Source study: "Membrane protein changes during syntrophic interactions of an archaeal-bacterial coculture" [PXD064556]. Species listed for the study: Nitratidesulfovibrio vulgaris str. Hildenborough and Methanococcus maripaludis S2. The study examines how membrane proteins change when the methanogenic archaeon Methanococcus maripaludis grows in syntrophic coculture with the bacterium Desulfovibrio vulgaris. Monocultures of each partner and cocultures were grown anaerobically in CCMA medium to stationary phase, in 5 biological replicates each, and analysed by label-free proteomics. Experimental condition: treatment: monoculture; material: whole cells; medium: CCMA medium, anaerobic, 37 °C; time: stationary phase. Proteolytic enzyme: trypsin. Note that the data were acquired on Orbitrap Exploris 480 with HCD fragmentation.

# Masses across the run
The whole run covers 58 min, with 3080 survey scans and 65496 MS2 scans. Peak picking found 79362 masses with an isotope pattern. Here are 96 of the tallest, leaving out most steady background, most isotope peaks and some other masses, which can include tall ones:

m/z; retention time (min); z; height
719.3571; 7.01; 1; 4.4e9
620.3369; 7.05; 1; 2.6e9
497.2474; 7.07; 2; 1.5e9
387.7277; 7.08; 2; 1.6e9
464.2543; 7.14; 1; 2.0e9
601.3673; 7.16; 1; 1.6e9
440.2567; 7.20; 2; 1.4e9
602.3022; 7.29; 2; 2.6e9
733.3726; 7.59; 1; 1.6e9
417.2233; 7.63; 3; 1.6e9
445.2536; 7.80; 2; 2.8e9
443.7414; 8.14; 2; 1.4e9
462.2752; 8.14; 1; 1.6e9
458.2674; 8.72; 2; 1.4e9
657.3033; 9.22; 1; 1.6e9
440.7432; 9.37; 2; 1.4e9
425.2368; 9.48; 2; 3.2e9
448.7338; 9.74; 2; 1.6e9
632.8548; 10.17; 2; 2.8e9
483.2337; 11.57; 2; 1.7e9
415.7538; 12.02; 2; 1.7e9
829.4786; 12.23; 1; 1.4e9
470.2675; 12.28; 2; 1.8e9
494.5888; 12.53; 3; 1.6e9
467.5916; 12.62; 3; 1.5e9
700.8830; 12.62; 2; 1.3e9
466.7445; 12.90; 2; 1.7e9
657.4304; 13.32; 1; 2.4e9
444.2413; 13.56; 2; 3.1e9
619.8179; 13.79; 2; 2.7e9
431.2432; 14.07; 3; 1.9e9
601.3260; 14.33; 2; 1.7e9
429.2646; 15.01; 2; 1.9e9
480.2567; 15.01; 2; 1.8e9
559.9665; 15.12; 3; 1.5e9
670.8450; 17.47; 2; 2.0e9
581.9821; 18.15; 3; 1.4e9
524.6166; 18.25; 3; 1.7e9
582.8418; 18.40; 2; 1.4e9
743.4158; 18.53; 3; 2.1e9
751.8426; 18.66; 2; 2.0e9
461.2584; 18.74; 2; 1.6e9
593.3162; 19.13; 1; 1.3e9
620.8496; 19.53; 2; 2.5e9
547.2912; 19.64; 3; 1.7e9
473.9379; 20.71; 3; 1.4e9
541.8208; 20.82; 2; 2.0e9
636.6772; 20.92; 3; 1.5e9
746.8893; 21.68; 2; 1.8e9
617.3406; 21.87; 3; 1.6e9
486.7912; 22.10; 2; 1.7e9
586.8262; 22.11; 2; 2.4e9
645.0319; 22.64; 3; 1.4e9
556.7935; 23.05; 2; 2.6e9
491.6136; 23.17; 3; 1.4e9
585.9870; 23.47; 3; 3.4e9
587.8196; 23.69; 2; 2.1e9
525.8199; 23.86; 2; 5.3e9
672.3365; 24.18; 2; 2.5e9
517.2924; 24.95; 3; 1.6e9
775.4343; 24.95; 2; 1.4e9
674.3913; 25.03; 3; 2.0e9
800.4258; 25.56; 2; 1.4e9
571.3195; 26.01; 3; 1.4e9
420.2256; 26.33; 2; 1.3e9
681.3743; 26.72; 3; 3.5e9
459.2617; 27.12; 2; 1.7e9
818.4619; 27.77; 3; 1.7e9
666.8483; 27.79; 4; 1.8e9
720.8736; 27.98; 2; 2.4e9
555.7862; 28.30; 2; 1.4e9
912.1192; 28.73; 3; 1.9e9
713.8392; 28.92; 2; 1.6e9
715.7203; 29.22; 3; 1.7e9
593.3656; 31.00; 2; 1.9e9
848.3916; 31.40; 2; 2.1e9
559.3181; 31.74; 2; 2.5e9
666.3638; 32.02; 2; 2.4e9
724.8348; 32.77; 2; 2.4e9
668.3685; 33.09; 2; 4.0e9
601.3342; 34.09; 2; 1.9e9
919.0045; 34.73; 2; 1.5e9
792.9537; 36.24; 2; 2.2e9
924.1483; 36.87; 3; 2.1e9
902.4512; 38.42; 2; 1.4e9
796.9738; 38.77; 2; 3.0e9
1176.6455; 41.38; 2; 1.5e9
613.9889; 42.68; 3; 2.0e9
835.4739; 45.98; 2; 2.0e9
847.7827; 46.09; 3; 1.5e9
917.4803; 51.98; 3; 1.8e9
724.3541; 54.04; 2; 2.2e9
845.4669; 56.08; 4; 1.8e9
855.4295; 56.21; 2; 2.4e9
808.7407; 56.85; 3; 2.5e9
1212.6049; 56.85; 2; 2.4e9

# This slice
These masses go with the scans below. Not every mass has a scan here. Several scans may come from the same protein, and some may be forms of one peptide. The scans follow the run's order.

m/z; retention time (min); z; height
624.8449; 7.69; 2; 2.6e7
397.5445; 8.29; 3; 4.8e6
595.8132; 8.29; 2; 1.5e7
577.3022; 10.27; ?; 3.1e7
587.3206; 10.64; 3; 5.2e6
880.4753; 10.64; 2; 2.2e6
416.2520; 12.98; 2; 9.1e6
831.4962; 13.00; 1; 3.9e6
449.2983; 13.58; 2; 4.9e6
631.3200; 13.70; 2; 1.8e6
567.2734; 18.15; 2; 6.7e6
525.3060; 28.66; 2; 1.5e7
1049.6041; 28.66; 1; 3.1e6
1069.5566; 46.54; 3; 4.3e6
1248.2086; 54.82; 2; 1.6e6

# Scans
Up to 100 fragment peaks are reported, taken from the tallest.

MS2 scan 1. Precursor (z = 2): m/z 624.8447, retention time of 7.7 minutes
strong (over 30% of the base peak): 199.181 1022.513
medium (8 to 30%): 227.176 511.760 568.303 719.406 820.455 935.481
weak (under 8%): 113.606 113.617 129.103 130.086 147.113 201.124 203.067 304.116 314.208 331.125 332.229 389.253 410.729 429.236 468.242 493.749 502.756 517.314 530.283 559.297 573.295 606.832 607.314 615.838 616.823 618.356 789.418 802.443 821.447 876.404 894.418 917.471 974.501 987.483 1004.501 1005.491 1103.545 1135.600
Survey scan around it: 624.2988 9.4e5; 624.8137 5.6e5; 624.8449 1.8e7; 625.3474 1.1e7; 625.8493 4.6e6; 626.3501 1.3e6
Peak labels: -
Proposed sequence: no peptide assigned

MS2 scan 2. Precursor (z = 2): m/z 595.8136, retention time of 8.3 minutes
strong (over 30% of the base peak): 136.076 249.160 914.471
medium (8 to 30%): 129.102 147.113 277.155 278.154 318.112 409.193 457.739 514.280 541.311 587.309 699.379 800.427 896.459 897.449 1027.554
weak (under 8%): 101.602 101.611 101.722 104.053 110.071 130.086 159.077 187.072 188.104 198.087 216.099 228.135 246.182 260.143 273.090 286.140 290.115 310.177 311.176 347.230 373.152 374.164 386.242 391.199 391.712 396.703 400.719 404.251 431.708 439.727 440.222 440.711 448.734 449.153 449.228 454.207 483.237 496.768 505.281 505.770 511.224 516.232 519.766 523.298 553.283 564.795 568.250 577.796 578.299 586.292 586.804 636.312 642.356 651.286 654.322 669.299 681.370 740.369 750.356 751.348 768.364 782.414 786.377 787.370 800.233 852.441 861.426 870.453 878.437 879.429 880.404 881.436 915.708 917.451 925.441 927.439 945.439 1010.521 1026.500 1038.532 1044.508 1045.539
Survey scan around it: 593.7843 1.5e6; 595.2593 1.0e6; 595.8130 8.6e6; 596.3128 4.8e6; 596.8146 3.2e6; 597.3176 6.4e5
Peak labels: y1 +K at 147.11, y2 +V at 246.18, y3 +T at 347.23, y4 +G at 404.25, y5 +H at 541.31, y6 +T at 642.36, y7 +G at 699.38, y8 +T at 800.43, y8(2+) at 400.72, y9 +N at 914.47, y9(2+) at 457.74, y10 +I at 1027.55, y10(2+) at 514.28, b2 +YI at 277.16, b3 +N at 391.20, b7 at 787.37, b9 +GT at 945.44, b10 +V at 1044.51, y1-H2O at 129.10, y1-NH3 at 130.09, y4-H2O at 386.24, y5-H2O at 523.30, y7-H2O at 681.37, y8-H2O at 782.41, y8-H2O(2+) at 391.71, y9-H2O at 896.46, y9-NH3 at 897.45, y9-H2O(2+) at 448.73, y9-NH3(2+) at 449.23, y10-NH3 at 1010.52, y10-NH3(2+) at 505.77, b9-H2O at 927.44, b10-H2O at 1026.50, a2 at 249.16, a9 at 917.45, parent-H2O(2+) at 586.80, int TG at 159.08, int NT-CO at 188.10, int NT-H2O at 198.09, int NT at 216.10, int IN at 228.14, int NTGT at 374.16, immonium H at 110.07, immonium Y at 136.08
Proposed sequence: YINTGTHGTVK (0.99)
From: Conserved archaeal protein (MMP0001, Q6M1B5)

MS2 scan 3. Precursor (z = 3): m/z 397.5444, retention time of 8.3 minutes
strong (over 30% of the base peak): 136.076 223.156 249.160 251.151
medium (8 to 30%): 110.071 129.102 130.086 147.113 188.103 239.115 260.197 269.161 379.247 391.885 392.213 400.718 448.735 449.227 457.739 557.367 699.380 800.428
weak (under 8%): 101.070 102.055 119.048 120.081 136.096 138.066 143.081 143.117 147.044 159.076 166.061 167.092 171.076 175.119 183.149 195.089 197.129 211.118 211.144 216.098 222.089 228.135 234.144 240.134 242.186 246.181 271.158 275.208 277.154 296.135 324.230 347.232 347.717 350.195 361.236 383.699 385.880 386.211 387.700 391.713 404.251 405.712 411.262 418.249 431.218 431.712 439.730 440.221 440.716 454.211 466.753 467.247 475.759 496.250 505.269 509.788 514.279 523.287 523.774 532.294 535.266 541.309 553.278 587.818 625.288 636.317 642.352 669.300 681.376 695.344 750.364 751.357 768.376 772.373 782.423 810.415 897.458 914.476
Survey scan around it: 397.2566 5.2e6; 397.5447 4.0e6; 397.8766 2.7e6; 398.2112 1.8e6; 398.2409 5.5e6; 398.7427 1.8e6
Same neutral mass as scan 2, in a different charge state and at about the same time. Recurring here: scan 2's y5, y6, y7, y8, y8(2+), y9, y9(2+) and y10(2+).
Peak labels: y1 +K at 147.11, y2 +V at 246.18, y3 +T at 347.23, y4 +G at 404.25, y5 +H at 541.31, y5(2+) at 271.16, y6 +T at 642.35, y7 +G at 699.38, y7(2+) at 350.20, y8 +T at 800.43, y8(2+) at 400.72, y9 +N at 914.48, y9(2+) at 457.74, y10(2+) +I at 514.28, b2 +YI at 277.15, y1-H2O at 129.10, y1-NH3 at 130.09, y7-H2O at 681.38, y8-H2O at 782.42, y8-H2O(2+) at 391.71, y9-NH3 at 897.46, y9-H2O(2+) at 448.74, y9-NH3(2+) at 449.23, y10-H2O(2+) at 505.27, a2 at 249.16, int GTH at 296.14, immonium H at 110.07, immonium Y at 136.08
Proposed sequence: YINTGTHGTVK (0.99)
From: Conserved archaeal protein (MMP0001, Q6M1B5)

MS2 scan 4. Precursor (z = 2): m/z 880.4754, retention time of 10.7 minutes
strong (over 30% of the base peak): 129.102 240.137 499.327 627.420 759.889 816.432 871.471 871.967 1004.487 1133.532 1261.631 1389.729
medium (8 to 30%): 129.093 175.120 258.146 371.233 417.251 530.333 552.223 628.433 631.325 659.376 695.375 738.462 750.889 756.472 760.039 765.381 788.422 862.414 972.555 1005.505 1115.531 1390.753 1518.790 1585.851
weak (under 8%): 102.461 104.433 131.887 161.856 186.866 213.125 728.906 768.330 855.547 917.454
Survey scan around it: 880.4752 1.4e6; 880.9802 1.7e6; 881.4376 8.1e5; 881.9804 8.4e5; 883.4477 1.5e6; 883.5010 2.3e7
Peak labels: y1 +R at 175.12, y3 +IE at 417.25, y4 +L at 530.33, y5 +E at 659.38, y6 +E at 788.42, y7 +E at 917.45, y8 +S at 1004.49, y9 +E at 1133.53, y10 +K at 1261.63, y10(2+) at 631.33, y11 +K at 1389.73, y11(2+) at 695.38, y12 +E at 1518.79, y12(2+) at 759.89, y13(2+) +I at 816.43, b3 +KIE at 371.23, b4 +K at 499.33, b5 +K at 627.42, b6 +E at 756.47, b8 +SE at 972.56, b12(2+) at 728.91, b13 +E at 1585.85, y9-H2O at 1115.53, y12-H2O(2+) at 750.89, b6-H2O at 738.46, parent-H2O(2+) at 871.47, parent-NH3(2+) at 871.97, int EK-H2O at 240.14, int EK at 258.15
Proposed sequence: KIEKKESEEELIER (0.99)
From: Conserved archaeal protein (MMP0001, Q6M1B5)

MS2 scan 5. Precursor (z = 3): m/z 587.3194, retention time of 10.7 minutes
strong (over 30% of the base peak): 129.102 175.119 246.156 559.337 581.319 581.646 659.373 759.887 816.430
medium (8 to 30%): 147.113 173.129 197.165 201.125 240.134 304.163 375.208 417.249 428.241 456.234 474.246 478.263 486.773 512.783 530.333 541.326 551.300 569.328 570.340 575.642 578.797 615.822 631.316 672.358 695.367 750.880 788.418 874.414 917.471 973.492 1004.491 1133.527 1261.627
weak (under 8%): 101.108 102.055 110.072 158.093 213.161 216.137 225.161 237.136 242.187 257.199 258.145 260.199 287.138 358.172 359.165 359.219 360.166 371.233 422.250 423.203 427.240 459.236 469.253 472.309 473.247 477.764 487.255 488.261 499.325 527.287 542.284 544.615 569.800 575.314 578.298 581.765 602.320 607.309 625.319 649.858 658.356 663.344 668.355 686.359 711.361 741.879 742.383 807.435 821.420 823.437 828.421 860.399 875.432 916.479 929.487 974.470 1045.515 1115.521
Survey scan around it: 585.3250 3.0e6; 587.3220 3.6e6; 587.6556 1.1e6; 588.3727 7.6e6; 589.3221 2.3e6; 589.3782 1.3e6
The same neutral mass as scan 4, in a different charge state and at about the same time. Recurring here: scan 4's y7, y8, y9, y10, y10(2+), y11(2+), y12(2+) and y13(2+).
Peak labels: y1 +R at 175.12, y2 +E at 304.16, y3 +I at 417.25, y4 +L at 530.33, y5 +E at 659.37, y6 +E at 788.42, y7 +E at 917.47, y7(2+) at 459.24, y8 +S at 1004.49, y9 +E at 1133.53, y10 +K at 1261.63, y10(2+) at 631.32, y11(2+) +K at 695.37, y12(2+) +E at 759.89, y13(2+) +I at 816.43, b2 +KI at 242.19, b3 +E at 371.23, b4 +K at 499.33, b7(2+) +KES at 422.25, b8(2+) +E at 486.77, b9(2+) +E at 551.30, b10(2+) +E at 615.82, b11(2+) +L at 672.36, y1-NH3 at 158.09, y2-NH3 at 287.14, y9-H2O at 1115.52, y11-H2O(2+) at 686.36, y12-H2O(2+) at 750.88, y13-H2O(2+) at 807.44, b2-NH3 at 225.16, b8-H2O(2+) at 477.76, b8-NH3(2+) at 478.26, b9-H2O(2+) at 542.28, b10-NH3(2+) at 607.31, b11-H2O(2+) at 663.34, a1 at 101.11, parent-H2O(3+) at 581.32, parent-NH3(3+) at 581.65, int EK-H2O at 240.13, int KK at 257.20, int EK at 258.15, immonium E at 102.06
Proposed sequence: KIEKKESEEELIER (0.99)
From: Conserved archaeal protein (MMP0001, Q6M1B5)

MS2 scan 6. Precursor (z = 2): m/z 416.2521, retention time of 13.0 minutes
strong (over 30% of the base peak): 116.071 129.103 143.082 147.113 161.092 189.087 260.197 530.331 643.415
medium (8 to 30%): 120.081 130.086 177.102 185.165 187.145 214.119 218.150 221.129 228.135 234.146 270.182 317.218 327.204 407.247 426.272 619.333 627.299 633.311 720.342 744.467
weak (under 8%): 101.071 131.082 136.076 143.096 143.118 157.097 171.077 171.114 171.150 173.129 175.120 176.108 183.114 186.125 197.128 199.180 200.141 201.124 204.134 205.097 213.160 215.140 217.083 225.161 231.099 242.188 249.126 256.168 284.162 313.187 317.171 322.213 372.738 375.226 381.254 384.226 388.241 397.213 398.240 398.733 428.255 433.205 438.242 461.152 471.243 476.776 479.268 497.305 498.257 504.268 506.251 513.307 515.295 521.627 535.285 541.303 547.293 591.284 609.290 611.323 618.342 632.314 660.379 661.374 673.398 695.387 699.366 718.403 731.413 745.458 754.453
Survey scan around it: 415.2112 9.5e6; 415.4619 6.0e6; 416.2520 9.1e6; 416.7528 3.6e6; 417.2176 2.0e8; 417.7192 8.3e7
Peak labels: y1 +K at 147.11, y2 +A at 218.15, y3 +V at 317.22, y5 +NV at 530.33, y6 +L at 643.42, y6(2+) at 322.21, y7 +T at 744.47, y7(2+) at 372.74, b2 +ST at 189.09, y1-H2O at 129.10, y1-NH3 at 130.09, y2-H2O at 200.14, y2-NH3 at 201.12, y5-NH3 at 513.31, b2-H2O at 171.08, b3-H2O at 284.16, b5-NH3 at 498.26, a2 at 161.09, parent-H2O(2+) at 407.25, int VVA at 270.18, int NVV at 313.19, int LNV at 327.20, int NVVA at 384.23, int LNVV at 426.27
Proposed sequence: STLNVVAK (0.90)
From: Sulfate transporter family (MMP0529, Q6LZU4)

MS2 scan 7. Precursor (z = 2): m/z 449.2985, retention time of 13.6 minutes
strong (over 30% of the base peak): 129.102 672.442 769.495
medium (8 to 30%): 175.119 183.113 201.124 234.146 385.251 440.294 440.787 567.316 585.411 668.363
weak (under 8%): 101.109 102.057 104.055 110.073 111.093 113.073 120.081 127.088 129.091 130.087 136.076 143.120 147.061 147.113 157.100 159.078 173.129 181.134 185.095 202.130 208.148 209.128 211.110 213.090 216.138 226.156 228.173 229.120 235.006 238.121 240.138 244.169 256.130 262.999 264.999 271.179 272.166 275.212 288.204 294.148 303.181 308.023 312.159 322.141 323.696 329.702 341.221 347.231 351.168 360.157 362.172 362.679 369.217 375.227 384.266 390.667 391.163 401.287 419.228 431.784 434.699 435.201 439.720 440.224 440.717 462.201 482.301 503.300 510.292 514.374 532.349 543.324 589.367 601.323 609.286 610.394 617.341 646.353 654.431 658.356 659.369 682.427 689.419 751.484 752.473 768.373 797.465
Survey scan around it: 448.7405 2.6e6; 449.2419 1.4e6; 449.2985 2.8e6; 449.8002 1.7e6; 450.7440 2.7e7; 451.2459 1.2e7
Peak labels: y1 +R at 175.12, y2 +L at 288.20, y3 +I at 401.29, y4 +I at 514.37, y5 +A at 585.41, y6 +S at 672.44, y7 +P at 769.50, y7(2+) at 385.25, b2 +KP at 226.16, b6 at 610.39, y2-NH3 at 271.18, y6-H2O at 654.43, y7-H2O at 751.48, y7-NH3 at 752.47, b2-H2O at 208.15, b2-NH3 at 209.13, a1 at 101.11, parent-H2O(2+) at 440.29, parent-NH3(2+) at 440.79, int SA at 159.08, int PSA-H2O at 238.12, int PSA at 256.13, int PSAI at 369.22, int PSAII at 482.30
Proposed sequence: KPSAIILR (0.99)
From: Sulfate transporter family (MMP0529, Q6LZU4)
Looks chimeric with: EVTGYISK (2+), giving y1 at 147.11, b2 at 229.12, y2 at 234.15, y3 at 347.23, y4 at 510.29, y5 at 567.32, y6 at 668.36

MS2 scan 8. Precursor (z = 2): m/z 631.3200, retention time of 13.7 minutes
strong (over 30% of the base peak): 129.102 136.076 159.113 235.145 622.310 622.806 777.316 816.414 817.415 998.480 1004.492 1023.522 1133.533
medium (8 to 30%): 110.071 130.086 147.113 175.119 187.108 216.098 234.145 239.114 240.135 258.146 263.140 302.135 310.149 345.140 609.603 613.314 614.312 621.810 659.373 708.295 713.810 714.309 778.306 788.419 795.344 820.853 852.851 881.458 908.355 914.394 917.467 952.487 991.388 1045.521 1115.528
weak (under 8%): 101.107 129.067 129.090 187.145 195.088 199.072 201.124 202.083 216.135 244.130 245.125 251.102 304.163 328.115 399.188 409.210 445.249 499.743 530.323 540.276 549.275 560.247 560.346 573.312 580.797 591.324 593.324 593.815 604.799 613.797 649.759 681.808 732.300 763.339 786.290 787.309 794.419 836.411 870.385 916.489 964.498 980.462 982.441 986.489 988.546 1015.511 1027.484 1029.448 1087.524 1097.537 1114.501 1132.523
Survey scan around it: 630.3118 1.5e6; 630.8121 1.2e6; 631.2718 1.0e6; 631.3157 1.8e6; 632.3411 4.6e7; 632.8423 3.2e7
Against scan 4, this peptide measures about 498.31 Da lighter. The peaks in common include scan 4's y1, y5, y6, y7, y8 and y9. Moved by the same mass: that scan's b13 to 1087.52 (b9 here).
Peak labels: y1 +R at 175.12, y2 +E at 304.16, y5 +ELI at 659.37, y6 +E at 788.42, y7 +E at 917.47, y8 +S at 1004.49, y9 +E at 1133.53, b2 +KE at 258.15, b5(2+) +SEE at 302.14, b6 +E at 732.30, b9 +LIE at 1087.52, y8-H2O at 986.49, y9-H2O at 1115.53, b2-H2O at 240.14, a1 at 101.11, parent-H2O(2+) at 622.31, parent-NH3(2+) at 622.81
Proposed sequence: KESEEELIER (0.99)
From: Conserved archaeal protein (MMP0001, Q6M1B5)
Looks chimeric with: THAASGITNFSR (2+), giving b2 at 239.11, b3 at 310.15, y7 at 794.42, y9 at 952.49, y10 at 1023.52

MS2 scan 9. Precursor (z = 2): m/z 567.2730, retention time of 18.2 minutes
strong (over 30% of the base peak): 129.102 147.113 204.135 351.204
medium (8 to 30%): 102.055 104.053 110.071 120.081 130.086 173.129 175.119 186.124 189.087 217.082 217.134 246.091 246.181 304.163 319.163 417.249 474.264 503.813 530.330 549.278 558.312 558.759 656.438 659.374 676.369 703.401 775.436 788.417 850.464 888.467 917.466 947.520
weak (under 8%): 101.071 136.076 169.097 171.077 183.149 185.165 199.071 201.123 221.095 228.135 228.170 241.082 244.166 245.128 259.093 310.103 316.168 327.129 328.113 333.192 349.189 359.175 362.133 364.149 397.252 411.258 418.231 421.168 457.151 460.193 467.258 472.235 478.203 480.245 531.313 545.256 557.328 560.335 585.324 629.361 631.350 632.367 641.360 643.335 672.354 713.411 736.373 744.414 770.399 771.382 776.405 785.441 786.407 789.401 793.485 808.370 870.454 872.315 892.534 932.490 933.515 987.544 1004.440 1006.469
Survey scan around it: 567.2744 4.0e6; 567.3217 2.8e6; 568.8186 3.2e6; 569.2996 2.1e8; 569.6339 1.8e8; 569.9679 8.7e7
Against scan 8, the neutral mass is about 128.09 Da lighter. Shared peaks include scan 8's y1, y2, y5, y6 and y7.
Peak labels: y1 +R at 175.12, y2 +E at 304.16, y3 +I at 417.25, y4 +L at 530.33, y5 +E at 659.37, y6 +E at 788.42, y7 +E at 917.47, b2 +ES at 217.08, y5-H2O at 641.36, y6-H2O at 770.40, b2-H2O at 199.07, b3-H2O at 328.11, a1 at 102.06, a2 at 189.09, parent-NH3(2+) at 558.76
Proposed sequence: ESEEELIER (0.99)
From: Conserved archaeal protein (MMP0001, Q6M1B5)

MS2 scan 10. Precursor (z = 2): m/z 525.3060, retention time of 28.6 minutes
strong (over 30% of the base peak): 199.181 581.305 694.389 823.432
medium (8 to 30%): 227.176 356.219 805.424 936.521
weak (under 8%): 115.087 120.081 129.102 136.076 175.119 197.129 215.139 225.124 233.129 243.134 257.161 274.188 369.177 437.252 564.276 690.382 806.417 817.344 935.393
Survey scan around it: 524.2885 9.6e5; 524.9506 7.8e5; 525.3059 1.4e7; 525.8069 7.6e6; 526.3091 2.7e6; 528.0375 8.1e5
Peak labels: y1 +R at 175.12, y2 +V at 274.19, y3 +Y at 437.25, y5 +GS at 581.31, y6 +I at 694.39, y7 +E at 823.43, y8 +I at 936.52, b2 +LI at 227.18, b3 +E at 356.22, y2-NH3 at 257.16, y5-NH3 at 564.28, y7-H2O at 805.42, a2 at 199.18, int IE-CO at 215.14, int IE-H2O at 225.12, int IE at 243.13, immonium Y at 136.08
Proposed sequence: LIEIGSYVR (0.99)
From: Conserved archaeal protein (MMP0001, Q6M1B5)

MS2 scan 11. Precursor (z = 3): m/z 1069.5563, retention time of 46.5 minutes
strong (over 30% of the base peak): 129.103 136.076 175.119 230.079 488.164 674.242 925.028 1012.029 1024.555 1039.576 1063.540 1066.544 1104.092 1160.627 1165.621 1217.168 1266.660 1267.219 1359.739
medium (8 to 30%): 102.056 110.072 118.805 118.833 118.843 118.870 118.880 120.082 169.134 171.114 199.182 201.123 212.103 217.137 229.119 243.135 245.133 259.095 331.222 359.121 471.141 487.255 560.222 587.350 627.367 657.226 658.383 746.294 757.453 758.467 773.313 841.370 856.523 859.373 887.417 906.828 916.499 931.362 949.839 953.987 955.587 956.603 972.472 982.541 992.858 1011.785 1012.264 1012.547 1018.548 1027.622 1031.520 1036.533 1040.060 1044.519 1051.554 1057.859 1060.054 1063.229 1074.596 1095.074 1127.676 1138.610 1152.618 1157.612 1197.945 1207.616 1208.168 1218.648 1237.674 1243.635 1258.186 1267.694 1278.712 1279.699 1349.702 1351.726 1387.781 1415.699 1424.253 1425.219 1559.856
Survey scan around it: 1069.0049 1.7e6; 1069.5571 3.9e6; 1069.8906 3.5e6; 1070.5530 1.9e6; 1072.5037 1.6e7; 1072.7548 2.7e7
Peak labels: y1 +R at 175.12, y2 +R at 331.22, y8 at 1027.62, y10(2+) +PE at 627.37, y14(2+) at 925.03, y15(2+) +D at 982.54, y16(2+) +N at 1039.58, y17(2+) +E at 1104.09, y18(2+) +L at 1160.63, y19(2+) +L at 1217.17, y21(2+) +WV at 1359.74, y22(2+) +E at 1424.25, y22(3+) at 949.84, y23(3+) +E at 992.86, b2 +ND at 230.08, b3 +E at 359.12, b4 +E at 488.16, b5 +W at 674.24, b6 +V at 773.31, y14-NH3(2+) at 916.50, y17-H2O(2+) at 1095.07, y19-H2O(2+) at 1208.17, y20-NH3(2+) at 1258.19, b4-NH3 at 471.14, b5-NH3 at 657.23, parent-NH3(3+) at 1063.54, immonium E at 102.06, immonium Y at 136.08
Proposed sequence: NDEEWVLLENDIYYRPELLELVERR selected as M+1 (0.99)
From: Conserved archaeal protein (MMP0001, Q6M1B5)

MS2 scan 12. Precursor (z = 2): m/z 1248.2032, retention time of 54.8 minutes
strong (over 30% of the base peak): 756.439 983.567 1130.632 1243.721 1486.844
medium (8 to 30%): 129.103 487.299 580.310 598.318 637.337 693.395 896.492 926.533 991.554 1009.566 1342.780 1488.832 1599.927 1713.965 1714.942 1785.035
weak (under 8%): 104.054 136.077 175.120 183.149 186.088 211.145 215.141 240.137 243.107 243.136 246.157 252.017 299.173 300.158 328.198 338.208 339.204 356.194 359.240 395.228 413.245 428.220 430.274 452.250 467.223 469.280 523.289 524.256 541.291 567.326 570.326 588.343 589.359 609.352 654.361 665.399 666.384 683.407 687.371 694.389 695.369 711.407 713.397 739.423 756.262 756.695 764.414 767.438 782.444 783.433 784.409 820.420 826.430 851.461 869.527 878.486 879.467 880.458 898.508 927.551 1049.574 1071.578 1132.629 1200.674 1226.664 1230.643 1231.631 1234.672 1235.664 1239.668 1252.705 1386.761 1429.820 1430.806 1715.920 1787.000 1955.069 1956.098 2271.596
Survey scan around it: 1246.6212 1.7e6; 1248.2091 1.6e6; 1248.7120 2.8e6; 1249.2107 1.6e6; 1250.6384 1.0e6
Peak labels: y1 +R at 175.12, y2 +A at 246.16, y3 +L at 359.24, y4 +A at 430.27, y5 +G at 487.30, y6 +T at 588.34, y8 +PA at 756.44, y9 +I at 869.53, y10 +G at 926.53, y11 +G at 983.57, y12 +F at 1130.63, y13 +L at 1243.72, y14 +V at 1342.78, y15 +S at 1429.82, y16 +G at 1486.84, y17 +I at 1599.93, y18 +N at 1713.97, y19 +A at 1785.04, y21 +GI at 1955.07, b2 +EL at 243.14, b4 +IG at 413.25, b5 +Q at 541.29, b6 +G at 598.32, b7 +I at 711.41, b8 +A at 782.44, b9 +N at 896.49, b10 +I at 1009.57, b13 +GSV at 1252.71, y6-H2O at 570.33, y8-NH3 at 739.42, b3-H2O at 338.21, b4-H2O at 395.23, b5-H2O at 523.29, b6-H2O at 580.31, b7-H2O at 693.40, b7-NH3 at 694.39, b9-H2O at 878.49, b9-NH3 at 879.47, b10-H2O at 991.55, b11-NH3 at 1049.57, b13-H2O at 1234.67, b13-NH3 at 1235.66, a2 at 215.14, a7 at 683.41, parent-NH3(2+) at 1239.67, int IP-CO at 183.15, int GQ at 186.09, int IP at 211.15, int GQG at 243.11, int IGQ at 299.17, int GIPA at 339.20, int IGQG at 356.19
Proposed sequence: ELIGQGIANIGSVLFGGIPATGALAR (0.99)
From: Sulfate transporter family (MMP0529, Q6LZU4)

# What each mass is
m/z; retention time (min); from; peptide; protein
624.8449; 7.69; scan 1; no label; -
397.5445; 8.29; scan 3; YINTGTHGTVK; Conserved archaeal protein (Q6M1B5)
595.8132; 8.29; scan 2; YINTGTHGTVK; Conserved archaeal protein (Q6M1B5)
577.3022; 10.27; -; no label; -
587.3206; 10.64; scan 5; KIEKKESEEELIER; Conserved archaeal protein (Q6M1B5)
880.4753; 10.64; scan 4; KIEKKESEEELIER; Conserved archaeal protein (Q6M1B5)
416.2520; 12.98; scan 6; STLNVVAK; Sulfate transporter family (Q6LZU4)
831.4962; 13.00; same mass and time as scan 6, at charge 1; STLNVVAK; Sulfate transporter family (Q6LZU4)
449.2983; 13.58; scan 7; KPSAIILR; Sulfate transporter family (Q6LZU4)
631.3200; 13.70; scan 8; KESEEELIER; Conserved archaeal protein (Q6M1B5)
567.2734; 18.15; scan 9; ESEEELIER; Conserved archaeal protein (Q6M1B5)
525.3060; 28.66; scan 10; LIEIGSYVR; Conserved archaeal protein (Q6M1B5)
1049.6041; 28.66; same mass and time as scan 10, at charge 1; LIEIGSYVR; Conserved archaeal protein (Q6M1B5)
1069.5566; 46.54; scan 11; NDEEWVLLENDIYYRPELLELVERR selected as M+1; Conserved archaeal protein (Q6M1B5)
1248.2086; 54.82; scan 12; ELIGQGIANIGSVLFGGIPATGALAR; Sulfate transporter family (Q6LZU4)

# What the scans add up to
- Scans 2, 3, 4, 5, 8, 9, 10 and 11: 6 peptides of Conserved archaeal protein (MMP0001, Q6M1B5). These scans cover residues 9-28 and 34-72 of its 93 residues.
- Scans 6, 7 and 12: 3 peptides of Sulfate transporter family (MMP0529, Q6LZU4). These scans cover residues 275-300, 453-460 and 462-469 of its 552 residues.